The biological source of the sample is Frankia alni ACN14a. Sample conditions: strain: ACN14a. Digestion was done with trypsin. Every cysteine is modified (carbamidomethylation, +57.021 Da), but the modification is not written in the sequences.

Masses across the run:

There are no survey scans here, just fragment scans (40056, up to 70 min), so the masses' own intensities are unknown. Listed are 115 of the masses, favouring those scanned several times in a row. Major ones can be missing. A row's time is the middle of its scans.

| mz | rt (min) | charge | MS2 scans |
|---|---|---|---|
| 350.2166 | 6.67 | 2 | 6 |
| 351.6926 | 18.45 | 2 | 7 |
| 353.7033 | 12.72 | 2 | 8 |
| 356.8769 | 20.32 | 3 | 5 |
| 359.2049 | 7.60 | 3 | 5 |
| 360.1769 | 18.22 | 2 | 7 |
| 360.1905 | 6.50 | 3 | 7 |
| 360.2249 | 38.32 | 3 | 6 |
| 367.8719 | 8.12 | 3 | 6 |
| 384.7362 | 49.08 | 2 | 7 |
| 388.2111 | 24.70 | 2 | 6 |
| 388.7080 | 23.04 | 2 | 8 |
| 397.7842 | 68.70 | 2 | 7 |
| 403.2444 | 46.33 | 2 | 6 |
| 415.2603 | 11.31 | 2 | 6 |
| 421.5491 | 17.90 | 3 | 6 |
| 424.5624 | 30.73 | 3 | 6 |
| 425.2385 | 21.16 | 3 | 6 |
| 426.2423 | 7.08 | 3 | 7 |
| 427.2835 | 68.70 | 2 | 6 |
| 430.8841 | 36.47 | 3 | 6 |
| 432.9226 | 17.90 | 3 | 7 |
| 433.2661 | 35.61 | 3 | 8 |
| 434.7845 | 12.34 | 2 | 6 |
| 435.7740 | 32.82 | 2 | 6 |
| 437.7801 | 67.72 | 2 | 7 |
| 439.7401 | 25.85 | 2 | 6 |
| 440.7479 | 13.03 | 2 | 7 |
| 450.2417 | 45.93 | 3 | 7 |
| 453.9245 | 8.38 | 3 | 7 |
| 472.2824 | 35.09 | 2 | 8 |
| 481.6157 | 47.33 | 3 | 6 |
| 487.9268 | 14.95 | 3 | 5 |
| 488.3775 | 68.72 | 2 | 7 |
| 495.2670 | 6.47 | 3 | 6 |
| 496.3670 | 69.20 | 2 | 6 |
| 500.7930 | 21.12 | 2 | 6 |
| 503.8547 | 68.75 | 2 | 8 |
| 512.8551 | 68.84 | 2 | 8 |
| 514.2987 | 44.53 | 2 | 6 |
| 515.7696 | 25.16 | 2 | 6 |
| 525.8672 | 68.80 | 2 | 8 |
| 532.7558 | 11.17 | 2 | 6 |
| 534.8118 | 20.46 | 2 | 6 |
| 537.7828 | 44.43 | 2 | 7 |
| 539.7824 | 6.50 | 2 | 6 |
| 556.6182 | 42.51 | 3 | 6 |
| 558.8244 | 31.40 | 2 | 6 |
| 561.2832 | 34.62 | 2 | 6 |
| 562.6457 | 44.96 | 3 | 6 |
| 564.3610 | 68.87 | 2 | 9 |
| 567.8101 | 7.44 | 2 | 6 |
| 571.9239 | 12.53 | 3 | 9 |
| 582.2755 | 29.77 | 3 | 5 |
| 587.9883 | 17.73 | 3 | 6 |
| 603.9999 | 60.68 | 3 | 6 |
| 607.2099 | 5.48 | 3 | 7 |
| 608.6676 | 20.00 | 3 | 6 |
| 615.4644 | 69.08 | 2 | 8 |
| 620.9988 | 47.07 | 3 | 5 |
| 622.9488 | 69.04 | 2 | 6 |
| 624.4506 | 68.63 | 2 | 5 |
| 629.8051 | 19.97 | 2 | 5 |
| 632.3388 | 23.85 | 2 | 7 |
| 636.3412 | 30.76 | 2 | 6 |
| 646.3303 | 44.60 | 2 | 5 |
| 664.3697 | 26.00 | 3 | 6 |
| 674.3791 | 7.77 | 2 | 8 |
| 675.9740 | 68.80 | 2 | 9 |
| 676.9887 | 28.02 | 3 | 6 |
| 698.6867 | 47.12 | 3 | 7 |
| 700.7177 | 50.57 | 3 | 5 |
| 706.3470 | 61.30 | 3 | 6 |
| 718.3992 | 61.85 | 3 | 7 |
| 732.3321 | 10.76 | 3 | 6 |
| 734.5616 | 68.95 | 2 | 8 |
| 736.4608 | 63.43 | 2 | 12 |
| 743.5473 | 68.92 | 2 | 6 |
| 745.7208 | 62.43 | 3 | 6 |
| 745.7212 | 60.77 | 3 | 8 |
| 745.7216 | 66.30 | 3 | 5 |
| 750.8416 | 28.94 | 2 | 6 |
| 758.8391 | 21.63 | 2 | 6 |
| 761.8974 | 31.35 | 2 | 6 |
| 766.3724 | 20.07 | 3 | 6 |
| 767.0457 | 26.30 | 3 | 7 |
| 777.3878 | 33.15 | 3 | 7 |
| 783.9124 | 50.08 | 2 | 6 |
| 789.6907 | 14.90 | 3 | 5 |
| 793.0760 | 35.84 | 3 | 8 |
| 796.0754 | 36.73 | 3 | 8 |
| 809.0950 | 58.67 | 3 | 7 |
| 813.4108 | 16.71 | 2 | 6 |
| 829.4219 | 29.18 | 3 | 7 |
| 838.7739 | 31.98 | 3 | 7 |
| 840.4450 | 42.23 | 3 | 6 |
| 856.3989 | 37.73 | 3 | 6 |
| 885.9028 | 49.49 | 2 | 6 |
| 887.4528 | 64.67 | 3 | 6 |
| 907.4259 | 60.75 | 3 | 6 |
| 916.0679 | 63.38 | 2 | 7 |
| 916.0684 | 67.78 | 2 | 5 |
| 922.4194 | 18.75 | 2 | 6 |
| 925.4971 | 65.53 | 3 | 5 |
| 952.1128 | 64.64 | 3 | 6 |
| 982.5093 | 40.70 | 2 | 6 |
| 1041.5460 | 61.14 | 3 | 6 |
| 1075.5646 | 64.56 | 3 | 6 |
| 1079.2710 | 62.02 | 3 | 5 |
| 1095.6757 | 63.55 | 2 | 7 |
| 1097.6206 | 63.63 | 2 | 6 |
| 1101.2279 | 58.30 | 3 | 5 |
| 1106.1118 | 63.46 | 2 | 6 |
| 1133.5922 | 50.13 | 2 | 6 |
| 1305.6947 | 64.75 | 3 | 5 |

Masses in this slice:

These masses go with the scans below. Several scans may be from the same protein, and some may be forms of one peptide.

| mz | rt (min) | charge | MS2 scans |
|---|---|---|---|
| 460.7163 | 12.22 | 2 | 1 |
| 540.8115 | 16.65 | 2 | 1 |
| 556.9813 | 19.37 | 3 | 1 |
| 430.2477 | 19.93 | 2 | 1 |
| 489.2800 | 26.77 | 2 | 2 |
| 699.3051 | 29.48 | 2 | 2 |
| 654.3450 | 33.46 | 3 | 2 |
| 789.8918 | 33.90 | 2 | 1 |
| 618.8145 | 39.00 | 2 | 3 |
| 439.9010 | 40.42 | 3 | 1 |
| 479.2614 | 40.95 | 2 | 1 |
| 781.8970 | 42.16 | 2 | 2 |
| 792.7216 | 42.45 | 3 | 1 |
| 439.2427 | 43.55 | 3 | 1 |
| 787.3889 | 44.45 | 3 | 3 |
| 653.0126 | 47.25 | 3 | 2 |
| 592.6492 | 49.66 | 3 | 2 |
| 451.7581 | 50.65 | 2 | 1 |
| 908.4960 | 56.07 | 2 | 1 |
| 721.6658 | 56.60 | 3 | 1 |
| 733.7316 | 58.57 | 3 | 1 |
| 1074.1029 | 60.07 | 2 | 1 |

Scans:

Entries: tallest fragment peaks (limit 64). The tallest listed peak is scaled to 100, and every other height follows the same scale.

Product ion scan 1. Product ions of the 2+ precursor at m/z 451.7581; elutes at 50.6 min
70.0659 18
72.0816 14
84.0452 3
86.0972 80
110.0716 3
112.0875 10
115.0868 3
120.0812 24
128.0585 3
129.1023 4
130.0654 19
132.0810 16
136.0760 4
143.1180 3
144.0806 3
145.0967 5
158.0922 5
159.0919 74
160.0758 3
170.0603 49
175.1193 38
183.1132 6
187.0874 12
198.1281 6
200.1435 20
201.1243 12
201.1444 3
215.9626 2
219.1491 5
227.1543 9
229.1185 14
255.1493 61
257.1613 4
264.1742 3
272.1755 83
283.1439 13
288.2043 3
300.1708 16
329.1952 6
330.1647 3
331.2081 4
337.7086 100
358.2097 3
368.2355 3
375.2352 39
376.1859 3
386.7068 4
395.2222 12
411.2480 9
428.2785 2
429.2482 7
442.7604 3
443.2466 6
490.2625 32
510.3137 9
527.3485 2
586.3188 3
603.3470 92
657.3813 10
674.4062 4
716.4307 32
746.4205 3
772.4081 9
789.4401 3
Assignment: WLLDTVR
Assignment confidence: very high
From: Transcriptional accessory protein (FRAAL0492, Q0RTD4)
Ions assigned:
m/z 603.3470: y_5
m/z 272.1755: a_2
m/z 86.0972: immonium L/I
m/z 159.0919: immonium W
m/z 375.2352: y_3
m/z 175.1193: y_1
m/z 490.2625: y_4
m/z 716.4307: y_6
m/z 300.1708: b_2
m/z 229.1185: int(LD)
m/z 72.0816: immonium V
m/z 201.1243: int(TV)
m/z 112.0875: immonium R-NH3
m/z 443.2466: parent-NH3++
m/z 183.1132: int(TV-H2O)
m/z 158.0922: y_1-NH3
m/z 257.1613: y_2-NH3
m/z 358.2097: y_3-NH3
m/z 586.3188: y_5-NH3
m/z 330.1647: int(LDT)

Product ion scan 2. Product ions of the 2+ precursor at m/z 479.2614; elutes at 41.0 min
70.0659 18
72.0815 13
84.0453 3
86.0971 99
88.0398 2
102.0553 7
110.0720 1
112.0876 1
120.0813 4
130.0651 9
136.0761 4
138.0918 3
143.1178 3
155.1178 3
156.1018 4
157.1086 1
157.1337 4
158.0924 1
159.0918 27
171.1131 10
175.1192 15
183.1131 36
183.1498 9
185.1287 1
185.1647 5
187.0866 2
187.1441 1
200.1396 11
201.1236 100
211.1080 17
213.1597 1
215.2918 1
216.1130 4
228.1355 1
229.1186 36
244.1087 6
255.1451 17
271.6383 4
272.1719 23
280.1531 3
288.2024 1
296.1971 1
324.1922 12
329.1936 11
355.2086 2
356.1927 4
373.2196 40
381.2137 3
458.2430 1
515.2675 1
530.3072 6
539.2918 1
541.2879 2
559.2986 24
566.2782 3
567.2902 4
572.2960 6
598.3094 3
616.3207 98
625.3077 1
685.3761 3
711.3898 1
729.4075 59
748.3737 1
Assignment: EVLGWTPR
Assignment confidence: very high
From: GDP-mannose 4,6-dehydratase (gmd, Q0RP29)
Ions assigned:
m/z 201.1236: a_2
m/z 86.0971: immonium L/I
m/z 616.3207: y_5
m/z 729.4075: y_6
m/z 373.2196: y_3
m/z 229.1186: b_2
m/z 159.0918: immonium W
m/z 559.2986: y_4
m/z 272.1719: y_2
m/z 70.0659: immonium P
m/z 255.1451: y_2-NH3
m/z 211.1080: b_2-H2O
m/z 175.1192: y_1
m/z 72.0815: immonium V
m/z 324.1922: b_3-H2O
m/z 171.1131: int(LG)
m/z 102.0553: a_1
m/z 244.1087: int(GW)
m/z 185.1647: int(VL-CO)
m/z 271.6383: y_4-NH3++
m/z 356.1927: y_3-NH3
m/z 567.2902: b_5-H2O
m/z 216.1130: int(GW-CO)
m/z 143.1178: int(LG-CO)
m/z 84.0453: immonium E-H2O
m/z 381.2137: b_4-H2O
m/z 280.1531: y_4++
m/z 598.3094: y_5-H2O
m/z 355.2086: y_3-H2O
m/z 541.2879: y_4-H2O
m/z 213.1597: int(VL)
m/z 158.0924: y_1-NH3
m/z 112.0876: immonium R-NH3
m/z 157.1086: y_1-H2O
m/z 458.2430: int(LGWT)
m/z 711.3898: y_6-H2O

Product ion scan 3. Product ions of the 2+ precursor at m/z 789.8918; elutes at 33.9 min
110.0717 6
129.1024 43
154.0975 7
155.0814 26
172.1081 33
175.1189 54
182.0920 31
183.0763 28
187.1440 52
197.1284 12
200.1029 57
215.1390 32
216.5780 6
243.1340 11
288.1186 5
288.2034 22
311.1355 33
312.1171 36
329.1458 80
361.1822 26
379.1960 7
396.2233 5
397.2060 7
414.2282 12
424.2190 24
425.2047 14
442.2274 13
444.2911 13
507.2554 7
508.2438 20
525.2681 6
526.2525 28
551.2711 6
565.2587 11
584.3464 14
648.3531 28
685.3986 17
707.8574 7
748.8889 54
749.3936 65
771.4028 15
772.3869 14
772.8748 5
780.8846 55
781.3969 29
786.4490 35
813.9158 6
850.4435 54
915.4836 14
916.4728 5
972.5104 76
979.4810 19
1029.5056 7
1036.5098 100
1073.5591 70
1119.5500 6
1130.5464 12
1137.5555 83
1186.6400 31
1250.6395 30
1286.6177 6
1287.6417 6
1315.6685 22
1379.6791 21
Assignment: QAELTGETTGM(ox)GVLR
Assignment confidence: very high
From: GDP-mannose 4,6-dehydratase (gmd, Q0RP29)
Ions assigned:
m/z 1036.5098: y_10
m/z 1137.5555: y_11
m/z 329.1458: b_3
m/z 972.5104: y_10-CH4SO
m/z 1073.5591: y_11-CH4SO
m/z 749.3936: y_7
m/z 200.1029: b_2
m/z 780.8846: parent-H2O++
m/z 175.1189: y_1
m/z 850.4435: y_8
m/z 187.1440: int(LT-CO)
m/z 312.1171: b_3-NH3
m/z 786.4490: y_8-CH4SO
m/z 172.1081: a_2
m/z 311.1355: b_3-H2O
m/z 215.1390: int(LT)
m/z 182.0920: b_2-H2O
m/z 1186.6400: y_12-CH4SO
m/z 1250.6395: y_12
m/z 183.0763: b_2-NH3
m/z 648.3531: y_6
m/z 526.2525: b_5-NH3
m/z 424.2190: b_4-H2O
m/z 288.2034: y_2
m/z 1379.6791: y_13
m/z 979.4810: y_9
m/z 685.3986: y_7-CH4SO
m/z 915.4836: y_9-CH4SO
m/z 425.2047: b_4-NH3
m/z 584.3464: y_6-CH4SO
m/z 444.2911: y_4
m/z 442.2274: b_4
m/z 197.1284: int(LT-H2O)
m/z 243.1340: int(EL)
m/z 1119.5500: y_11-H2O
m/z 525.2681: b_5-H2O
m/z 288.1186: int(TGE)

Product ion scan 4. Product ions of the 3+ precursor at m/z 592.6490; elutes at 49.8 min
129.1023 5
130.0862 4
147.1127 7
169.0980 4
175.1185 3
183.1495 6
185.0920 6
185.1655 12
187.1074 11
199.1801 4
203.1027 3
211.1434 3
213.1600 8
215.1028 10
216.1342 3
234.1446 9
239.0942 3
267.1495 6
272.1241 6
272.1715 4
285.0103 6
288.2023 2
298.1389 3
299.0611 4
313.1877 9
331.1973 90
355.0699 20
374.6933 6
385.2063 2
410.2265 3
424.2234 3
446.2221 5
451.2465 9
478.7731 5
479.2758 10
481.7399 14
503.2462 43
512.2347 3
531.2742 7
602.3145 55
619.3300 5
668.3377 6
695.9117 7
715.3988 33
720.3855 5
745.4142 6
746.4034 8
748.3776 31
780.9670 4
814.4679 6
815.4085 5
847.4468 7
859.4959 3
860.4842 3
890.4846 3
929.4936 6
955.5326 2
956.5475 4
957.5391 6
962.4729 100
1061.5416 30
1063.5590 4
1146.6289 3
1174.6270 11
Assignment: FFRPAEVDVLVGDPSK
Assignment confidence: very high
From: GDP-mannose 4,6-dehydratase (gmd, Q0RP29)
Ions assigned:
m/z 962.4729: b_8
m/z 331.1973: y_3
m/z 602.3145: y_6
m/z 503.2462: y_5
m/z 715.3988: y_7
m/z 748.3776: b_6
m/z 1061.5416: b_9
m/z 481.7399: b_8++
m/z 185.1655: int(VL-CO)
m/z 1174.6270: b_10
m/z 215.1028: y_4-NH3++
m/z 313.1877: y_3-H2O
m/z 234.1446: y_2
m/z 451.2465: b_3
m/z 213.1600: int(VL)
m/z 147.1127: y_1
m/z 531.2742: b_9++
m/z 847.4468: b_7
m/z 267.1495: a_2
m/z 272.1241: int(VGD)
m/z 185.0920: int(PS)
m/z 929.4936: y_9
m/z 814.4679: y_8
m/z 374.6933: b_6++
m/z 129.1023: y_1-H2O
m/z 446.2221: y_4
m/z 619.3300: b_5
m/z 720.3855: a_6
m/z 169.0980: int(PA)
m/z 130.0862: y_1-NH3
m/z 1146.6289: a_10
m/z 512.2347: int(PAEVD)
m/z 216.1342: y_2-H2O
m/z 424.2234: b_7++
m/z 298.1389: int(PAE)
m/z 385.2063: int(LVGD)

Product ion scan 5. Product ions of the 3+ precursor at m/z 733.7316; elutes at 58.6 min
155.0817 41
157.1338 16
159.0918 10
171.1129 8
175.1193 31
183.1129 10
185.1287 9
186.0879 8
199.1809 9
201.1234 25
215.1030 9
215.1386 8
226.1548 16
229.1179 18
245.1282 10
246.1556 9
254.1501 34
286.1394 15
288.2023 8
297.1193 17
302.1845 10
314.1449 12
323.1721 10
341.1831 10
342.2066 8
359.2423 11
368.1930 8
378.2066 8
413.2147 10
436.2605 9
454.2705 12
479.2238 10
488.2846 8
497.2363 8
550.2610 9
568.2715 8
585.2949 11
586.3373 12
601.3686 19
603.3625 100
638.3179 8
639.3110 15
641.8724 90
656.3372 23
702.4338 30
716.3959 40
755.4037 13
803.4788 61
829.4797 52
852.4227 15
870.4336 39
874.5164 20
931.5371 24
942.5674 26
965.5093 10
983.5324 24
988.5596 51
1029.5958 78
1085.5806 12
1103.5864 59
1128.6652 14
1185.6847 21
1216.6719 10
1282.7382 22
Assignment: QGQVTAAVDLLDGGATVPFIAR
Assignment confidence: very high
From: Transcriptional accessory protein (FRAAL0492, Q0RTD4)
Ions assigned:
m/z 603.3625: y_5
m/z 803.4788: y_7
m/z 1103.5864: y_11
m/z 988.5596: y_10
m/z 870.4336: b_9
m/z 175.1193: y_1
m/z 702.4338: y_6
m/z 201.1234: int(VT)
m/z 931.5371: y_9
m/z 656.3372: b_7
m/z 874.5164: y_8
m/z 229.1179: int(DL)
m/z 297.1193: b_3-NH3
m/z 157.1338: int(IA-CO)
m/z 852.4227: b_9-H2O
m/z 286.1394: int(AVD)
m/z 639.3110: b_7-NH3
m/z 755.4037: b_8
m/z 314.1449: b_3
m/z 586.3373: y_5-NH3
m/z 1085.5806: y_11-H2O
m/z 359.2423: y_3
m/z 585.2949: b_6
m/z 413.2147: b_4
m/z 965.5093: b_10-H2O
m/z 183.1129: int(VT-H2O)
m/z 302.1845: y_5++
m/z 1216.6719: y_12
m/z 245.1282: int(PF)
m/z 185.1287: int(IA)
m/z 246.1556: y_2
m/z 215.1030: int(VD)
m/z 171.1129: int(AV)
m/z 497.2363: b_5-NH3
m/z 186.0879: b_2
m/z 568.2715: b_6-NH3

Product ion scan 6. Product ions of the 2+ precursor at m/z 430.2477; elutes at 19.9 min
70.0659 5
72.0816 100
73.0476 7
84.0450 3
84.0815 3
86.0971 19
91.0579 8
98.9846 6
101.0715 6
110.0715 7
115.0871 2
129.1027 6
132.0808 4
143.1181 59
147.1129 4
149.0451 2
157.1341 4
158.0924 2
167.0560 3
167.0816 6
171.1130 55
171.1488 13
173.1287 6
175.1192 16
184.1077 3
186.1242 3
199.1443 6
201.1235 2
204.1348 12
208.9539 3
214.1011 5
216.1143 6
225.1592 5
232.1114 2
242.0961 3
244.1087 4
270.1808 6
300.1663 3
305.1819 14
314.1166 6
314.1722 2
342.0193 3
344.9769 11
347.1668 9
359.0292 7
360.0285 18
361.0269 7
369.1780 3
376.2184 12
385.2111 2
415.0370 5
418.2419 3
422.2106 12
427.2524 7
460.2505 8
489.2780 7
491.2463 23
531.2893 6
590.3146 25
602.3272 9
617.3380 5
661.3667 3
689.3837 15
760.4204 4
Assignment: VAVVDATGK
Assignment confidence: very high
From: Transcriptional accessory protein (FRAAL0492, Q0RTD4)
Ions assigned:
m/z 72.0816: immonium V
m/z 143.1181: a_2
m/z 171.1130: b_2
m/z 590.3146: y_6
m/z 491.2463: y_5
m/z 689.3837: y_7
m/z 305.1819: y_3
m/z 171.1488: int(VV-CO)
m/z 204.1348: y_2
m/z 376.2184: y_4
m/z 199.1443: int(VV)
m/z 129.1027: y_1-H2O
m/z 270.1808: b_3
m/z 760.4204: y_8
m/z 147.1129: y_1
m/z 84.0815: immonium K-NH3
m/z 186.1242: y_2-H2O
m/z 314.1722: int(VVD)
m/z 385.2111: int(AVVD)
Further peaks fit a co-eluting peptide: QMAAIGDR, charge 2, m/z 431.22; its peaks: y_1 175.1192, y_3 347.1668, y_4 460.2505, y_5 531.2893, y_6 602.3272

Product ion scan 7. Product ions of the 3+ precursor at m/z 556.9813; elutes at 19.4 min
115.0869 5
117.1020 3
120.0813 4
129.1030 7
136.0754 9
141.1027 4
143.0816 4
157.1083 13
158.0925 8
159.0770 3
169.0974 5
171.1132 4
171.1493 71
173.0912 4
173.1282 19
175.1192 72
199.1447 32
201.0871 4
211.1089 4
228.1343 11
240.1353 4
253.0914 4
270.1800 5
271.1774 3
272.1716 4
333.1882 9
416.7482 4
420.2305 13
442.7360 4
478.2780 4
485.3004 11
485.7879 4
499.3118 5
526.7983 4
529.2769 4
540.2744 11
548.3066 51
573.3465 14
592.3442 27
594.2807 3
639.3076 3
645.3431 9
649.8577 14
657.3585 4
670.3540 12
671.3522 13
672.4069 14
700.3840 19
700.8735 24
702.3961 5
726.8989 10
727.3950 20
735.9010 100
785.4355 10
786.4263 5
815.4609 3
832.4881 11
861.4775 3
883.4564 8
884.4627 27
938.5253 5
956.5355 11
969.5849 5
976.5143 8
Assignment: VVATDTIHPHVPARR
Assignment confidence: very high
From: Transcriptional accessory protein (FRAAL0492, Q0RTD4)
Ions assigned:
m/z 735.9010: y_13++
m/z 175.1192: y_1
m/z 171.1493: a_2
m/z 199.1447: b_2
m/z 592.3442: y_10++
m/z 700.3840: b_7
m/z 649.8577: y_11++
m/z 157.1083: y_1-H2O
m/z 832.4881: y_7
m/z 726.8989: y_13-H2O++
m/z 785.4355: y_14++
m/z 158.0925: y_1-NH3
m/z 499.3118: y_4
m/z 270.1800: b_3
m/z 169.0974: int(PA)
m/z 141.1027: int(PA-CO)
m/z 416.7482: y_7++
m/z 171.1132: int(VA)
m/z 173.0912: int(AT)
m/z 815.4609: y_7-NH3

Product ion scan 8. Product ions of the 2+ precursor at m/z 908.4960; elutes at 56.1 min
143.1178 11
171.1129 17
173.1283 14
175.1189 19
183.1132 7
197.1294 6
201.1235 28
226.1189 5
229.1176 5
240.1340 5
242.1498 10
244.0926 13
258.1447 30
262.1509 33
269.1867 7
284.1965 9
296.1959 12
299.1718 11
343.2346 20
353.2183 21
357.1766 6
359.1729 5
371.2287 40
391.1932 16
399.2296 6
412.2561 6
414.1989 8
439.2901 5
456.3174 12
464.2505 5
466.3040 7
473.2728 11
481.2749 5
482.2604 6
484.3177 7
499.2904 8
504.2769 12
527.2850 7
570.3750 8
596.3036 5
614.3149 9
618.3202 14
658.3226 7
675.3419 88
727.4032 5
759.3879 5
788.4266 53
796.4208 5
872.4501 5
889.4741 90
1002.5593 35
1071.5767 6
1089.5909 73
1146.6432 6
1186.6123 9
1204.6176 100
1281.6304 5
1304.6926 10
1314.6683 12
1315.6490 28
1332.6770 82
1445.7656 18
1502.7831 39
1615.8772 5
Assignment: ISLGLQDSLTLGNLESR
Assignment confidence: very high
From: GDP-mannose 4,6-dehydratase (gmd, Q0RP29)
Ions assigned:
m/z 1204.6176: y_11
m/z 889.4741: y_8
m/z 675.3419: y_6
m/z 1332.6770: y_12
m/z 1089.5909: y_10
m/z 788.4266: y_7
m/z 371.2287: b_4
m/z 1502.7831: y_14
m/z 1002.5593: y_9
m/z 262.1509: y_2
m/z 258.1447: int(SLG)
m/z 201.1235: b_2
m/z 1315.6490: y_12-NH3
m/z 353.2183: b_4-H2O
m/z 343.2346: a_4
m/z 175.1189: y_1
m/z 1445.7656: y_13
m/z 171.1129: int(LG)
m/z 391.1932: y_3
m/z 173.1283: a_2
m/z 618.3202: y_5
m/z 244.0926: int(QD)
m/z 1314.6683: y_12-H2O
m/z 296.1959: b_3-H2O
m/z 456.3174: a_5
m/z 504.2769: y_4
m/z 299.1718: int(GLQ)
m/z 143.1178: int(LG-CO)
m/z 242.1498: int(LQ)
m/z 1186.6123: y_11-H2O
m/z 284.1965: int(LGL)
m/z 414.1989: int(GLQD)
m/z 484.3177: b_5
m/z 466.3040: b_5-H2O
m/z 183.1132: b_2-H2O
m/z 658.3226: y_6-NH3
m/z 357.1766: int(LQD)
m/z 412.2561: int(LGLQ)
m/z 1071.5767: y_10-H2O
m/z 727.4032: b_7
m/z 240.1340: int(SLG-H2O)
m/z 796.4208: b_8-H2O
m/z 872.4501: y_8-NH3
m/z 1615.8772: y_15

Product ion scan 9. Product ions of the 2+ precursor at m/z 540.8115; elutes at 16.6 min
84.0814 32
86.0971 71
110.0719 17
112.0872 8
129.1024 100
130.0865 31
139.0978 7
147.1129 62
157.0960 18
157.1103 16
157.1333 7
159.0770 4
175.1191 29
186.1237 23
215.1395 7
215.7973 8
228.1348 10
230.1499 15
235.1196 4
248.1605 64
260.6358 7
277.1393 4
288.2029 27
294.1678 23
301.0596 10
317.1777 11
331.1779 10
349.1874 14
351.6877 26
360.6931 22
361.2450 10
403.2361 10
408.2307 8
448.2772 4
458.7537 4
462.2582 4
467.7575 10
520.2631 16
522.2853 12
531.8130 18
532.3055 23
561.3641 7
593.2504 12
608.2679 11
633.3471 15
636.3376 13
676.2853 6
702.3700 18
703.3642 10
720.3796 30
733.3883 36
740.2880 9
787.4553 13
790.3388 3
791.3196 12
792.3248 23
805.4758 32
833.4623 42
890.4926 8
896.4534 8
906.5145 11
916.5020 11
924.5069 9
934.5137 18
Assignment: RHPELSLTK
Assignment confidence: very high
From: Transcriptional accessory protein (FRAAL0492, Q0RTD4)
Ions assigned:
m/z 129.1024: y_1-H2O
m/z 86.0971: immonium L/I
m/z 248.1605: y_2
m/z 147.1129: y_1
m/z 833.4623: b_7
m/z 84.0814: immonium K-NH3
m/z 130.0865: y_1-NH3
m/z 720.3796: b_6
m/z 351.6877: b_6-H2O++
m/z 294.1678: b_2
m/z 360.6931: b_6++
m/z 702.3700: b_6-H2O
m/z 934.5137: b_8
m/z 110.0719: immonium H
m/z 520.2631: b_4
m/z 633.3471: b_5
m/z 230.1499: y_2-H2O
m/z 787.4553: y_7
m/z 906.5145: a_8
m/z 916.5020: b_8-H2O
m/z 317.1777: b_5++
m/z 467.7575: b_8++
m/z 361.2450: y_3
m/z 924.5069: y_8
m/z 112.0872: immonium R-NH3
m/z 408.2307: b_7-H2O++
m/z 215.1395: int(LT)
m/z 260.6358: b_4++
m/z 561.3641: y_5
m/z 458.7537: b_8-H2O++
m/z 277.1393: b_2-NH3
m/z 235.1196: int(HP)
m/z 448.2772: y_4

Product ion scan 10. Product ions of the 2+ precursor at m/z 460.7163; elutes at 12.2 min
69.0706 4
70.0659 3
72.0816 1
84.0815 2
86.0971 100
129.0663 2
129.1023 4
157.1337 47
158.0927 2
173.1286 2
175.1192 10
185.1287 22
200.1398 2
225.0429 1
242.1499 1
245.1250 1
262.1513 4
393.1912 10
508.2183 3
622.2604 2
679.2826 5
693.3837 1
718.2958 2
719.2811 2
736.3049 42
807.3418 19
Assignment: IAGGNDMSR
Assignment confidence: very high
From: GDP-mannose 4,6-dehydratase (gmd, Q0RP29)
Ions assigned:
m/z 86.0971: immonium L/I
m/z 157.1337: a_2
m/z 736.3049: y_7
m/z 185.1287: b_2
m/z 807.3418: y_8
m/z 393.1912: y_3
m/z 175.1192: y_1
m/z 679.2826: y_6
m/z 262.1513: y_2
m/z 508.2183: y_4
m/z 622.2604: y_5
m/z 129.0663: int(AG)
m/z 719.2811: y_7-NH3
m/z 158.0927: y_1-NH3
m/z 718.2958: y_7-H2O
m/z 242.1499: b_3
m/z 245.1250: y_2-NH3

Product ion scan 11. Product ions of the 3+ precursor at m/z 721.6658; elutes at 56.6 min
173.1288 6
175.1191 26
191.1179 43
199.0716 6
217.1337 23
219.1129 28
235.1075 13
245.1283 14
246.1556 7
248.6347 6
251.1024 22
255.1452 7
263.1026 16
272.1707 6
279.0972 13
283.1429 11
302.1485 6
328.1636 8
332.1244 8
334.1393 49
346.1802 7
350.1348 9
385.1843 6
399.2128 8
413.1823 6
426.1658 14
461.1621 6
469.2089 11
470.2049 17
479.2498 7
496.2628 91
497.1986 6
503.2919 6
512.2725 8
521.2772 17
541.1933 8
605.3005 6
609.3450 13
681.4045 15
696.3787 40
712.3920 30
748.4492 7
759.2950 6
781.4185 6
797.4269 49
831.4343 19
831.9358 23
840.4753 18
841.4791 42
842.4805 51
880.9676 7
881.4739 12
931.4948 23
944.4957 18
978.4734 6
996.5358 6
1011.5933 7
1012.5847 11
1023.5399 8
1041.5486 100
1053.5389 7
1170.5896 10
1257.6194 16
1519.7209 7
Assignment: FADYFDFSEPFTSLPSHR
Assignment confidence: very high
From: Transcriptional accessory protein (FRAAL0492, Q0RTD4)
Ions assigned:
m/z 1041.5486: y_9
m/z 496.2628: y_4
m/z 797.4269: y_7
m/z 334.1393: b_3
m/z 191.1179: a_2
m/z 696.3787: y_6
m/z 219.1129: b_2
m/z 175.1191: y_1
m/z 217.1337: int(PF-CO)
m/z 251.1024: int(DY-CO)
m/z 944.4957: y_8
m/z 521.2772: y_9++
m/z 1257.6194: y_11
m/z 263.1026: int(FD)
m/z 245.1283: int(PF)
m/z 426.1658: int(DYF)
m/z 609.3450: y_5
m/z 279.0972: int(DY)
m/z 235.1075: int(FS)
m/z 469.2089: a_4
m/z 1170.5896: y_10
m/z 350.1348: int(ADY)
m/z 512.2725: y_9-H2O++
m/z 541.1933: int(DYFD)
m/z 399.2128: y_3
m/z 1023.5399: y_9-H2O
m/z 1519.7209: y_13
m/z 759.2950: b_6
m/z 497.1986: b_4
m/z 248.6347: y_4++

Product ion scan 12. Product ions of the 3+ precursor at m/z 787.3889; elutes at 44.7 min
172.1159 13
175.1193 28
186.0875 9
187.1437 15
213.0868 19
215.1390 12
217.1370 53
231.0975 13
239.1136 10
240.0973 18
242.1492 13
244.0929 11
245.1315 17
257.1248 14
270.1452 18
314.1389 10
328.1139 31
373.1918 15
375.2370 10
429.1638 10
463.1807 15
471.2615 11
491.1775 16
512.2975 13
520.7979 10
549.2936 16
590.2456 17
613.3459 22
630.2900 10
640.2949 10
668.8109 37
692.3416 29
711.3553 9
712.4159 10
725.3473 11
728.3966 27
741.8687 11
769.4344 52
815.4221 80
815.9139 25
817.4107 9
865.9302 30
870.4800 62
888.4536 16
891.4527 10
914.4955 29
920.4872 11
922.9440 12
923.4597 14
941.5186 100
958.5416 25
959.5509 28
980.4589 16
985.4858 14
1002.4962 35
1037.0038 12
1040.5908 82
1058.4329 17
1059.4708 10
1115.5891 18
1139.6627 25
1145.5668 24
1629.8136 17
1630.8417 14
Assignment: MLQQETPDDYVVATGVTHSIR
Assignment confidence: very high
From: GDP-mannose 4,6-dehydratase (gmd, Q0RP29)
Ions assigned:
m/z 941.5186: y_9
m/z 1040.5908: y_10
m/z 815.4221: y_15++
m/z 870.4800: y_8
m/z 217.1370: a_2
m/z 769.4344: y_7
m/z 328.1139: int(PDD)
m/z 865.9302: y_16++
m/z 175.1193: y_1
m/z 1139.6627: y_11
m/z 613.3459: y_5
m/z 213.0868: int(PD)
m/z 1629.8136: y_15
m/z 1058.4329: b_9
m/z 590.2456: int(PDDYV)
m/z 245.1315: b_2
m/z 491.1775: int(PDDY)
m/z 373.1918: b_3
m/z 257.1248: int(QQ)
m/z 985.4858: y_18-H2O++
m/z 242.1492: int(LQ)
m/z 512.2975: y_4
m/z 231.0975: int(ET)
m/z 1037.0038: b_19++
m/z 471.2615: y_9++
m/z 239.1136: int(TH)
m/z 712.4159: y_6
m/z 375.2370: y_3
m/z 429.1638: int(TPDD)
m/z 520.7979: y_10++
m/z 630.2900: b_5

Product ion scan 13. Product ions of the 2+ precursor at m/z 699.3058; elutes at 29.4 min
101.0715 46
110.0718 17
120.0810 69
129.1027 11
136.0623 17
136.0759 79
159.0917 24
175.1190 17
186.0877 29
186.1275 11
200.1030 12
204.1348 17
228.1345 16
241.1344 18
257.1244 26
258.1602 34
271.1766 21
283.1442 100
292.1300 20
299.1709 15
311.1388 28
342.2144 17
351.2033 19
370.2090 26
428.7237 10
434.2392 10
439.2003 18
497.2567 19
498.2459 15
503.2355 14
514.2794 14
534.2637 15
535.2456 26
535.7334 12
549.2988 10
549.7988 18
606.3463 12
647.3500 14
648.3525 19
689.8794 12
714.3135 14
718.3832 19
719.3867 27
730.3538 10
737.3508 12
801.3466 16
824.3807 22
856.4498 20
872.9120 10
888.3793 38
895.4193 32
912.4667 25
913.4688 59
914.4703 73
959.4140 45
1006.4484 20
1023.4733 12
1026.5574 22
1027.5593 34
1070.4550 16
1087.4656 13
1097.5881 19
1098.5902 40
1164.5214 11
Assignment: FYQASSSEM(ox)FGK
Assignment confidence: very high
From: GDP-mannose 4,6-dehydratase (gmd, Q0RP29)
Ions assigned:
m/z 283.1442: a_2
m/z 136.0759: immonium Y
m/z 120.0810: immonium F
m/z 101.0715: immonium Q
m/z 959.4140: y_9
m/z 888.3793: y_8
m/z 895.4193: y_9-CH4SO
m/z 311.1388: b_2
m/z 824.3807: y_8-CH4SO
m/z 351.2033: y_3
m/z 439.2003: b_3
m/z 204.1348: y_2
m/z 801.3466: y_7
m/z 1070.4550: y_10-NH3
m/z 714.3135: y_6
m/z 1087.4656: y_10
m/z 1023.4733: y_10-CH4SO
m/z 535.7334: y_10-NH3++
m/z 737.3508: y_7-CH4SO
m/z 129.1027: y_1-H2O
m/z 434.2392: y_4-CH4SO
Further peaks fit a co-eluting peptide: GGAIALGHALGGSGTR, charge 2, m/z 697.88; its peaks: y_1 175.1190, b_3 186.0877, b_4 299.1709, b_5 370.2090, y_6 534.2637, y_7 647.3500, y_8 718.3832, y_10 912.4667

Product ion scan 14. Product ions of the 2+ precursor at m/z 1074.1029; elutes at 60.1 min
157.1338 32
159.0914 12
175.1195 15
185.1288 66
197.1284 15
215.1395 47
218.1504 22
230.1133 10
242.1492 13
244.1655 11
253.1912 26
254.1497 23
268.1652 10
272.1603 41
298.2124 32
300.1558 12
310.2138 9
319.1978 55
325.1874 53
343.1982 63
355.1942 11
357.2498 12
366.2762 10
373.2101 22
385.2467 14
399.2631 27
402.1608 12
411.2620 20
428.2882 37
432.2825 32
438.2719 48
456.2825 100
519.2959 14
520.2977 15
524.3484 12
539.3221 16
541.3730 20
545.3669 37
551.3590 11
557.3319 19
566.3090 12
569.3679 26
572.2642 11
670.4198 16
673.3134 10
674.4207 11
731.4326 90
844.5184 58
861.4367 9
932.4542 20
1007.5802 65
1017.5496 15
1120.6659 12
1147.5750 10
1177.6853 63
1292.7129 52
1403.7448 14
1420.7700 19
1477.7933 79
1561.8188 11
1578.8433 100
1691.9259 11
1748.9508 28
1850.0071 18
Assignment: ALITGITGQDGLYLGELLTAK
Assignment confidence: very high
From: GDP-mannose 4,6-dehydratase (gmd, Q0RP29)
Ions assigned:
m/z 1578.8433: y_15
m/z 456.2825: b_5
m/z 731.4326: y_7
m/z 1477.7933: y_14
m/z 185.1288: b_2
m/z 1007.5802: y_9
m/z 1177.6853: y_11
m/z 844.5184: y_8
m/z 319.1978: y_3
m/z 1292.7129: y_12
m/z 438.2719: b_5-H2O
m/z 215.1395: int(IT)
m/z 272.1603: int(ITG)
m/z 428.2882: a_5
m/z 545.3669: y_5
m/z 157.1338: a_2
m/z 432.2825: y_4
m/z 298.2124: b_3
m/z 1748.9508: y_17
m/z 399.2631: b_4
m/z 569.3679: b_6
m/z 254.1497: int(ITG-H2O)
m/z 218.1504: y_2
m/z 373.2101: int(TGIT)
m/z 541.3730: a_6
m/z 1420.7700: y_13
m/z 1850.0071: y_18
m/z 670.4198: b_7
m/z 197.1284: int(IT-H2O)
m/z 385.2467: int(LITG)
m/z 1403.7448: y_13-NH3
m/z 402.1608: int(TGQD)
m/z 1120.6659: y_10
m/z 300.1558: int(LGE)
m/z 1561.8188: y_15-NH3
m/z 1691.9259: y_16
m/z 551.3590: b_6-H2O

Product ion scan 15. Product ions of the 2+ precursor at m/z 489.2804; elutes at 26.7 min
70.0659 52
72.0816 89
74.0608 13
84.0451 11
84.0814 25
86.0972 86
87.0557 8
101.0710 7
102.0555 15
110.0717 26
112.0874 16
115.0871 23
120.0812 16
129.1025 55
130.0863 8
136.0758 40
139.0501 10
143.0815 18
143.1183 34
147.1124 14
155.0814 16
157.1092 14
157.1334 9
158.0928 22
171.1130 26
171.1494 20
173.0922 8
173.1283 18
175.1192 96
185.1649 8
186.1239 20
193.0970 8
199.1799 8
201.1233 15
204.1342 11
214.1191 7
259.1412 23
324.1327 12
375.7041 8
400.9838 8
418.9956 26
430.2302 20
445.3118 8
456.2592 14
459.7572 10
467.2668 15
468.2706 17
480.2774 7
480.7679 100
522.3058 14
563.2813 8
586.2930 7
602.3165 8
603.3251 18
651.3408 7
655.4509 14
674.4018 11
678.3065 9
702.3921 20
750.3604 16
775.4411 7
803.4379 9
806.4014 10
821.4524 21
Assignment: RGIEFVTR
Assignment confidence: very high
From: GDP-mannose 4,6-dehydratase (gmd, Q0RP29)
Ions assigned:
m/z 480.7679: parent-NH3++
m/z 175.1192: y_1
m/z 72.0816: immonium V
m/z 86.0972: immonium L/I
m/z 143.1183: int(GI-CO)
m/z 171.1130: int(GI)
m/z 259.1412: y_2-NH3
m/z 158.0928: y_1-NH3
m/z 821.4524: y_7
m/z 702.3921: b_6
m/z 173.1283: int(VT-CO)
m/z 603.3251: b_5
m/z 112.0874: immonium R-NH3
m/z 120.0812: immonium F
m/z 102.0555: immonium E
m/z 201.1233: int(VT)
m/z 456.2592: b_4
m/z 157.1092: y_1-H2O
m/z 522.3058: y_4
m/z 74.0608: immonium T
m/z 674.4018: a_6
m/z 84.0451: immonium E-H2O
m/z 803.4379: b_7
m/z 586.2930: b_5-NH3
m/z 775.4411: a_7
m/z 480.2774: parent-H2O++
m/z 651.3408: y_5

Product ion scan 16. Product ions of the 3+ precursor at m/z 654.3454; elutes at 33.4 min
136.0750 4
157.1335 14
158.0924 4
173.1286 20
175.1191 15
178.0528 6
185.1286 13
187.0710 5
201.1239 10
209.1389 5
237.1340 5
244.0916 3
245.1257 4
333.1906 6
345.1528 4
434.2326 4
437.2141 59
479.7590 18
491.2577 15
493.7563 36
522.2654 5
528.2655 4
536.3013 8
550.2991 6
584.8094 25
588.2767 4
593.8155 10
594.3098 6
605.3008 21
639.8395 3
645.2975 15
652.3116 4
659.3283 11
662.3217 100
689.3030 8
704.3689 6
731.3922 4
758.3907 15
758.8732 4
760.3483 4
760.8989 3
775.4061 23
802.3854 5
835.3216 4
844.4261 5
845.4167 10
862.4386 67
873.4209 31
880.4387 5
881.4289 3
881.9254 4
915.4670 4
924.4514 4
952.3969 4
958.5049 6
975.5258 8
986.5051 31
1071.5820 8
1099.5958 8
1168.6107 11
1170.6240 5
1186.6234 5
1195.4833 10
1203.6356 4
Assignment: LAAEHHVDLISIGNGTASR
Assignment confidence: very high
From: Transcriptional accessory protein (FRAAL0492, Q0RTD4)
Ions assigned:
m/z 662.3217: y_7
m/z 862.4386: y_9
m/z 437.2141: b_8++
m/z 493.7563: b_9++
m/z 986.5051: b_9
m/z 873.4209: b_8
m/z 584.8094: b_11-H2O++
m/z 775.4061: y_8
m/z 605.3008: y_6
m/z 173.1286: int(IS-CO)
m/z 758.3907: b_7
m/z 491.2577: y_5
m/z 645.2975: y_7-NH3
m/z 175.1191: y_1
m/z 157.1335: a_2
m/z 185.1286: b_2
m/z 1168.6107: b_11-H2O
m/z 659.3283: b_6
m/z 201.1239: int(IS)
m/z 593.8155: b_11++
m/z 845.4167: y_9-NH3
m/z 1099.5958: b_10
m/z 975.5258: y_10
m/z 1071.5820: y_11-NH3
m/z 333.1906: y_3
m/z 550.2991: b_10++
m/z 958.5049: y_10-NH3
m/z 844.4261: y_9-H2O
m/z 522.2654: b_5
m/z 1186.6234: b_11
m/z 880.4387: y_17-NH3++
m/z 237.1340: int(HV)
m/z 209.1389: int(HV-CO)
m/z 588.2767: y_6-NH3
m/z 434.2326: y_4
m/z 245.1257: y_2-NH3
m/z 915.4670: y_18-H2O++
m/z 158.0924: y_1-NH3
m/z 1203.6356: y_12

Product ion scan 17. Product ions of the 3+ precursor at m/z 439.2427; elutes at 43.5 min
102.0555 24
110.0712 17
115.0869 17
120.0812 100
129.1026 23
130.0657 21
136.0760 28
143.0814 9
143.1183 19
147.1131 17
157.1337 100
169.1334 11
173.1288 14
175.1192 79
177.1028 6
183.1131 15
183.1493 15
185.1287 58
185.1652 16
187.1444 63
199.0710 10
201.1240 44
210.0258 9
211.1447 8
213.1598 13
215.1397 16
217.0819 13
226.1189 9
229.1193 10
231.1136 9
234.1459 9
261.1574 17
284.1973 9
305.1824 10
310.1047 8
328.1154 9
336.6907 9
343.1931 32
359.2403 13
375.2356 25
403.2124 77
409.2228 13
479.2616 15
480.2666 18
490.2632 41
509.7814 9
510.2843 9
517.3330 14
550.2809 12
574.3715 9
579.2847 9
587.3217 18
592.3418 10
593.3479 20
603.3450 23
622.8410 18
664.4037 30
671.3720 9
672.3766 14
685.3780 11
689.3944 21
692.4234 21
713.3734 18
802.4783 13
Relative to scan 1, this peptide measures about 413.20 Da heavier. Recurring here: scan 1's y_1, y_3, y_4 and y_5. Shifted by that mass: that scan's b_2 to 713.3734 (b_6 here).
Assignment: AADRWLLDTVR
Assignment confidence: very high
From: Transcriptional accessory protein (FRAAL0492, Q0RTD4)
Ions assigned:
m/z 175.1192: y_1
m/z 490.2632: y_4
m/z 375.2356: y_3
m/z 603.3450: y_5
m/z 622.8410: y_10++
m/z 713.3734: b_6
m/z 587.3217: y_9++
m/z 115.0869: a_2
m/z 685.3780: a_6
m/z 143.0814: b_2

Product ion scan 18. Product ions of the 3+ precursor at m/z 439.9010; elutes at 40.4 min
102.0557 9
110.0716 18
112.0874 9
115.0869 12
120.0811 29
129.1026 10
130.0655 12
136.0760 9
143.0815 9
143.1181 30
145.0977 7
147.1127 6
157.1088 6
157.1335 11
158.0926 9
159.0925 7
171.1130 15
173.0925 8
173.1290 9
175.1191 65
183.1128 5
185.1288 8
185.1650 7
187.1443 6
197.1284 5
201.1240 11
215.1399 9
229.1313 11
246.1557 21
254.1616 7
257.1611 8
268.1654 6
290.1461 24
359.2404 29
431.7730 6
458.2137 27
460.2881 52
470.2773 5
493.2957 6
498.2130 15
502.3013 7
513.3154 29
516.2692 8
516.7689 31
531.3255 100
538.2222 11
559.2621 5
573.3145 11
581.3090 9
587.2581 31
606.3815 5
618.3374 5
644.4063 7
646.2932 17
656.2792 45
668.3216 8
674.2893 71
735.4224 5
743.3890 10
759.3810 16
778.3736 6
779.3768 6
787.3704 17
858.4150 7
Assignment: RWDESIATLAR
Assignment confidence: very high
From: Transcriptional accessory protein (FRAAL0492, Q0RTD4)
Ions assigned:
m/z 531.3255: y_5
m/z 674.2893: b_5
m/z 175.1191: y_1
m/z 460.2881: y_4
m/z 656.2792: b_5-H2O
m/z 587.2581: b_4
m/z 513.3154: y_5-H2O
m/z 359.2404: y_3
m/z 458.2137: b_3
m/z 246.1557: y_2
m/z 787.3704: b_6
m/z 646.2932: a_5
m/z 759.3810: a_6
m/z 157.1335: int(IA-CO)
m/z 229.1313: y_2-NH3
m/z 201.1240: int(SI)
m/z 173.1290: int(SI-CO)
m/z 102.0557: immonium E
m/z 158.0926: y_1-NH3
m/z 112.0874: immonium R-NH3
m/z 215.1399: int(TL)
m/z 257.1611: y_5-H2O++
m/z 185.1288: int(IA)
m/z 173.0925: int(AT)
m/z 858.4150: b_7
m/z 644.4063: y_6
m/z 159.0925: immonium W
m/z 145.0977: int(AT-CO)
m/z 187.1443: int(TL-CO)
m/z 157.1088: y_1-H2O
m/z 559.2621: a_4
m/z 183.1128: int(SI-H2O)
m/z 197.1284: int(TL-H2O)

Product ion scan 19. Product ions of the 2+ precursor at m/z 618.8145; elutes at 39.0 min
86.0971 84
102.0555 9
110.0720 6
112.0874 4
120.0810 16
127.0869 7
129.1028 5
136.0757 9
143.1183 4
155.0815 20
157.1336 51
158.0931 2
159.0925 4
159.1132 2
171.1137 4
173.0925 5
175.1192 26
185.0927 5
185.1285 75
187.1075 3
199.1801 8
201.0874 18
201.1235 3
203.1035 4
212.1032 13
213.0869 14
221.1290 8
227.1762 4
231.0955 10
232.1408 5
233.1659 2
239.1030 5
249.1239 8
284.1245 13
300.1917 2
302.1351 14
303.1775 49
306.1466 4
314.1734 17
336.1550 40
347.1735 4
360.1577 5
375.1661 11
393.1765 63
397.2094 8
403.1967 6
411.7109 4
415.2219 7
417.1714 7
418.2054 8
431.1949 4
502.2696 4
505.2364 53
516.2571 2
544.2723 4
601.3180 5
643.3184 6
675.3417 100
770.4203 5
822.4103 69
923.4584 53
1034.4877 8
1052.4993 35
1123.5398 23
Assignment: IAETFGISDAGR
Assignment confidence: very high
From: Transcriptional accessory protein (FRAAL0492, Q0RTD4)
Ions assigned:
m/z 675.3417: y_7
m/z 86.0971: immonium L/I
m/z 185.1285: b_2
m/z 822.4103: y_8
m/z 505.2364: y_5
m/z 923.4584: y_9
m/z 157.1336: a_2
m/z 303.1775: y_3
m/z 1052.4993: y_10
m/z 175.1192: y_1
m/z 1123.5398: y_11
m/z 201.0874: int(AE)
m/z 314.1734: b_3
m/z 120.0810: immonium F
m/z 213.0869: int(ET-H2O)
m/z 302.1351: int(AET)
m/z 284.1245: int(AET-H2O)
m/z 231.0955: int(ET)
m/z 102.0555: immonium E
m/z 418.2054: y_4
m/z 221.1290: int(TF-CO)
m/z 397.2094: b_4-H2O
m/z 1034.4877: y_10-H2O
m/z 249.1239: int(TF)
m/z 415.2219: b_4
m/z 403.1967: y_8-NH3++
m/z 173.0925: int(AE-CO)
m/z 232.1408: y_2
m/z 143.1183: int(GI-CO)
m/z 544.2723: b_5-H2O
m/z 203.1035: int(ET-CO)
m/z 411.7109: y_8++
m/z 171.1137: int(GI)
m/z 112.0874: immonium R-NH3
m/z 306.1466: int(TFG)
m/z 201.1235: int(IS)
m/z 158.0931: y_1-NH3

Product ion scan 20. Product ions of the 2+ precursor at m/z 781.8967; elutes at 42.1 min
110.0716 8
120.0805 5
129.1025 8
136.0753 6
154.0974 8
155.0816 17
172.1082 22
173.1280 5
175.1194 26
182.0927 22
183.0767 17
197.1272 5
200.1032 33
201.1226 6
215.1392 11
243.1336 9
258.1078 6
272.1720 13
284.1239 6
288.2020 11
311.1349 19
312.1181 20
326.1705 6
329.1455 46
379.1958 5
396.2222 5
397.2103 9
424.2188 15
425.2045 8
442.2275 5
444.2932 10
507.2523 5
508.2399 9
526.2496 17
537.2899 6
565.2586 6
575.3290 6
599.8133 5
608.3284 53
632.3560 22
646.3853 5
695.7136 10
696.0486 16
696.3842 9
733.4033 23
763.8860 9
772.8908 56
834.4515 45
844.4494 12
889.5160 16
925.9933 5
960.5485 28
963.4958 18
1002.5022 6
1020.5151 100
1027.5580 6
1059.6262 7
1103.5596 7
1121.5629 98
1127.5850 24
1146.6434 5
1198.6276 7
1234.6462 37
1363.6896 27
Compared with scan 3, this peptide measures about 15.99 Da lighter. The peaks in common include scan 3's b_2, b_3, b_4, y_1, y_2 and y_4. Shifted by that mass: that scan's y_6 to 632.3560, y_7 to 733.4033, y_8 to 834.4515, y_9 to 963.4958, y_10 to 1020.5151.
Assignment: QAELTGETTGMGVLR
Assignment confidence: very high
From: GDP-mannose 4,6-dehydratase (gmd, Q0RP29)
Ions assigned:
m/z 1020.5151: y_10
m/z 1121.5629: y_11
m/z 772.8908: parent-H2O++
m/z 329.1455: b_3
m/z 834.4515: y_8
m/z 1234.6462: y_12
m/z 200.1032: b_2
m/z 1363.6896: y_13
m/z 175.1194: y_1
m/z 733.4033: y_7
m/z 632.3560: y_6
m/z 172.1082: a_2
m/z 182.0927: b_2-H2O
m/z 312.1181: b_3-NH3
m/z 311.1349: b_3-H2O
m/z 963.4958: y_9
m/z 526.2496: b_5-NH3
m/z 183.0767: b_2-NH3
m/z 424.2188: b_4-H2O
m/z 215.1392: int(LT)
m/z 288.2020: y_2
m/z 444.2932: y_4
m/z 243.1336: int(EL)
m/z 425.2045: b_4-NH3
m/z 1103.5596: y_11-H2O
m/z 575.3290: y_5
m/z 1002.5022: y_10-H2O
m/z 442.2275: b_4
m/z 197.1272: int(LT-H2O)
Further peaks fit a co-eluting peptide: TTTNSVAGSVGSITLR, charge 2, m/z 782.42; its peaks: y_6 646.3853, y_9 889.5160, y_10 960.5485, y_12 1146.6434

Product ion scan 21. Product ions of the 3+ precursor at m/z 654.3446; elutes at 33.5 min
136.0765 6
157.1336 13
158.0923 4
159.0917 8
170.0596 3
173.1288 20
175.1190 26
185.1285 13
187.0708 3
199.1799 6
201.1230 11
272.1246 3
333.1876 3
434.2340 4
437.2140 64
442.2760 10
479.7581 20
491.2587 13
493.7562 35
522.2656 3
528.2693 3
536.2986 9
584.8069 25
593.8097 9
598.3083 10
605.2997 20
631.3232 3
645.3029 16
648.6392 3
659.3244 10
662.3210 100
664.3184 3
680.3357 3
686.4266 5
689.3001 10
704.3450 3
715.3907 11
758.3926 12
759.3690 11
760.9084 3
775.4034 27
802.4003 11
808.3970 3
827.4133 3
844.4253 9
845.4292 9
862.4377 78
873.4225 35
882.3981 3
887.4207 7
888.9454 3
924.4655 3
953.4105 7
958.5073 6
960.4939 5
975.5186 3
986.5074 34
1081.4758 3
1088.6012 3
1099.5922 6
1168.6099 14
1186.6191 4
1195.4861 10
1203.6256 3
The same precursor as scan 16 and at about the same time. Shared peaks include scan 16's y_4, y_5, y_6, y_7, y_8, y_9, y_10 and y_12.
Assignment: LAAEHHVDLISIGNGTASR
Assignment confidence: very high
From: Transcriptional accessory protein (FRAAL0492, Q0RTD4)
Ions assigned:
m/z 662.3210: y_7
m/z 862.4377: y_9
m/z 437.2140: b_8++
m/z 873.4225: b_8
m/z 493.7562: b_9++
m/z 986.5074: b_9
m/z 775.4034: y_8
m/z 175.1190: y_1
m/z 584.8069: b_11-H2O++
m/z 605.2997: y_6
m/z 173.1288: int(IS-CO)
m/z 1168.6099: b_11-H2O
m/z 185.1285: b_2
m/z 157.1336: a_2
m/z 491.2587: y_5
m/z 758.3926: b_7
m/z 201.1230: int(IS)
m/z 659.3244: b_6
m/z 536.2986: y_11-NH3++
m/z 845.4292: a_8
m/z 844.4253: y_9-H2O
m/z 593.8097: b_11++
m/z 958.5073: a_9
m/z 1099.5922: b_10
m/z 434.2340: y_4
m/z 1186.6191: b_11
m/z 158.0923: y_1-NH3
m/z 924.4655: y_18++
m/z 333.1876: y_3
m/z 975.5186: y_10
m/z 1088.6012: y_11
m/z 1203.6256: y_12
m/z 272.1246: int(AAE)
m/z 888.9454: y_17++
m/z 522.2656: b_5

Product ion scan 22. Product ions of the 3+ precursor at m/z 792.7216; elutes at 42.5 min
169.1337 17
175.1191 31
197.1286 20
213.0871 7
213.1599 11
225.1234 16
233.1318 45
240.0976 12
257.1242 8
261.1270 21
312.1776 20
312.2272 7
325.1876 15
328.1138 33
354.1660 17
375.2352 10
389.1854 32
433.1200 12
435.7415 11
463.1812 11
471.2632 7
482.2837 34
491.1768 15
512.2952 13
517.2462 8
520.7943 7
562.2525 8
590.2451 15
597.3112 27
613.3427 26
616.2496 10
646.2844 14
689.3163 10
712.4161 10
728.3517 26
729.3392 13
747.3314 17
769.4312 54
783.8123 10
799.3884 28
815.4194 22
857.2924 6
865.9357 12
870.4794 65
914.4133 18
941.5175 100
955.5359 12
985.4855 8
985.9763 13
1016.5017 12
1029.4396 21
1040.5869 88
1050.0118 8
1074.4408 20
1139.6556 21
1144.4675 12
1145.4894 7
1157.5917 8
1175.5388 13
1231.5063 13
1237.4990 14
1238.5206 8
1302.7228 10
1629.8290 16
Relative to scan 12, the neutral mass is about 16.00 Da heavier. Shared peaks include scan 12's y_9, y_9++, y_10, y_10++, y_11, y_15, y_15++ and y_16++. Shifted by that mass: that scan's b_2 to 261.1270, b_3 to 389.1854, b_5 to 646.2844, b_9 to 1074.4408.
Assignment: M(ox)LQQETPDDYVVATGVTHSIR
Assignment confidence: very high
From: GDP-mannose 4,6-dehydratase (gmd, Q0RP29)
Ions assigned:
m/z 941.5175: y_9
m/z 1040.5869: y_10
m/z 870.4794: y_8
m/z 769.4312: y_7
m/z 233.1318: a_2
m/z 328.1138: int(PDD)
m/z 389.1854: b_3
m/z 175.1191: y_1
m/z 613.3427: y_5
m/z 815.4194: y_15++
m/z 1139.6556: y_11
m/z 261.1270: b_2
m/z 197.1286: b_2-CH4SO
m/z 1074.4408: b_9
m/z 747.3314: b_6
m/z 1629.8290: y_15
m/z 325.1876: b_3-CH4SO
m/z 590.2451: int(PDDYV)
m/z 491.1768: int(PDDY)
m/z 646.2844: b_5
m/z 1237.4990: b_10
m/z 985.9763: y_18-NH3++
m/z 512.2952: y_4
m/z 865.9357: y_16++
m/z 435.7415: y_8++
m/z 712.4161: y_6
m/z 1302.7228: y_12
m/z 375.2352: y_3
m/z 689.3163: int(PDDYVV)
m/z 985.4855: y_18-H2O++
m/z 517.2462: b_4
m/z 1050.0118: y_19-NH3++
m/z 257.1242: int(QQ)
m/z 213.0871: int(PD)
m/z 520.7943: y_10++
m/z 471.2632: y_9++

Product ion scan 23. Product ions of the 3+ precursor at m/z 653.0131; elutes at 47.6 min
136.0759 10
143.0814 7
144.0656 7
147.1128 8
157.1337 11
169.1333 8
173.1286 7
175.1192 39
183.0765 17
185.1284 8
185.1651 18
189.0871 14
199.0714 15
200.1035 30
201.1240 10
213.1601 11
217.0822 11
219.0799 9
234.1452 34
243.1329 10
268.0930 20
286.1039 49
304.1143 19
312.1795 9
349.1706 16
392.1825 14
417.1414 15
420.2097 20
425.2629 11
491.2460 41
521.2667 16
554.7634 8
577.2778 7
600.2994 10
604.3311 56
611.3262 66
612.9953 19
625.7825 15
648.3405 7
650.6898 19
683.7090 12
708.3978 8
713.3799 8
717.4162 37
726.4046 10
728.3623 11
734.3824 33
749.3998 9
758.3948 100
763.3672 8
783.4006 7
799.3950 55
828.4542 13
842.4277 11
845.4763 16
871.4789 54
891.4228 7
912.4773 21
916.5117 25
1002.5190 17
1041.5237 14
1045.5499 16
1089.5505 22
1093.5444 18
Assignment: AQGKLDDALEAQILAADSK
Assignment confidence: very high
From: Transcriptional accessory protein (FRAAL0492, Q0RTD4)
Ions assigned:
m/z 604.3311: y_6
m/z 799.3950: b_8
m/z 491.2460: y_5
m/z 717.4162: y_7
m/z 234.1452: y_2
m/z 200.1035: b_2
m/z 916.5117: y_9
m/z 912.4773: b_9
m/z 420.2097: y_4
m/z 183.0765: b_2-NH3
m/z 1045.5499: y_10
m/z 349.1706: y_3
m/z 521.2667: b_10++
m/z 845.4763: y_8
m/z 1041.5237: b_10
m/z 828.4542: y_8-NH3
m/z 728.3623: b_7
m/z 147.1128: y_1

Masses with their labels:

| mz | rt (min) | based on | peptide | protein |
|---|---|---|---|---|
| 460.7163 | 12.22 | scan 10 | IAGGNDMSR | gmd |
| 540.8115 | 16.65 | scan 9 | RHPELSLTK | Transcriptional accessory protein (Q0RTD4) |
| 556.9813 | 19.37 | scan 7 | VVATDTIHPHVPARR | Transcriptional accessory protein (Q0RTD4) |
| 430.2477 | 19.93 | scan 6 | VAVVDATGK | Transcriptional accessory protein (Q0RTD4) |
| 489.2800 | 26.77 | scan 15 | RGIEFVTR | gmd |
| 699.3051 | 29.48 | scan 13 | FYQASSSEM(ox)FGK | gmd |
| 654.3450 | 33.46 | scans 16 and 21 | LAAEHHVDLISIGNGTASR | Transcriptional accessory protein (Q0RTD4) |
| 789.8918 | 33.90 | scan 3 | QAELTGETTGM(ox)GVLR | gmd |
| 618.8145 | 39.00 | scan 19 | IAETFGISDAGR | Transcriptional accessory protein (Q0RTD4) |
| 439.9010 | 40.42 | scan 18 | RWDESIATLAR | Transcriptional accessory protein (Q0RTD4) |
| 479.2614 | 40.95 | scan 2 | EVLGWTPR | gmd |
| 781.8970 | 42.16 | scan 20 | QAELTGETTGMGVLR | gmd |
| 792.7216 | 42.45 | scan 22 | M(ox)LQQETPDDYVVATGVTHSIR | gmd |
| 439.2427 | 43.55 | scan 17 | AADRWLLDTVR | Transcriptional accessory protein (Q0RTD4) |
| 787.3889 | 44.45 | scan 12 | MLQQETPDDYVVATGVTHSIR | gmd |
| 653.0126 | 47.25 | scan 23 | AQGKLDDALEAQILAADSK | Transcriptional accessory protein (Q0RTD4) |
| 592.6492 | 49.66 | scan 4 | FFRPAEVDVLVGDPSK | gmd |
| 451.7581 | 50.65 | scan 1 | WLLDTVR | Transcriptional accessory protein (Q0RTD4) |
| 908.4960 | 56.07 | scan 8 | ISLGLQDSLTLGNLESR | gmd |
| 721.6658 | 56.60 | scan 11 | FADYFDFSEPFTSLPSHR | Transcriptional accessory protein (Q0RTD4) |
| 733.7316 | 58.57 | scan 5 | QGQVTAAVDLLDGGATVPFIAR | Transcriptional accessory protein (Q0RTD4) |
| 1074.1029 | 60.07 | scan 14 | ALITGITGQDGLYLGELLTAK | gmd |

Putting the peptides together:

- Scans 1, 5, 6, 7, 9, 11, 16, 17, 18, 19, 21 and 23: 11 peptides of Transcriptional accessory protein (FRAAL0492, Q0RTD4). These scans cover residues 23-44, 84-102, 210-227, 267-289, 351-403 and 415-423 of its 895 residues.
- Scans 2, 3, 4, 8, 10, 12, 13, 14, 15, 20 and 22: 9 peptides of GDP-mannose 4,6-dehydratase (gmd, Q0RP29). These scans cover residues 39-59, 125-139, 146-154, 157-168, 221-228, 237-253, 269-289, 314-329 and 332-339 of its 493 residues.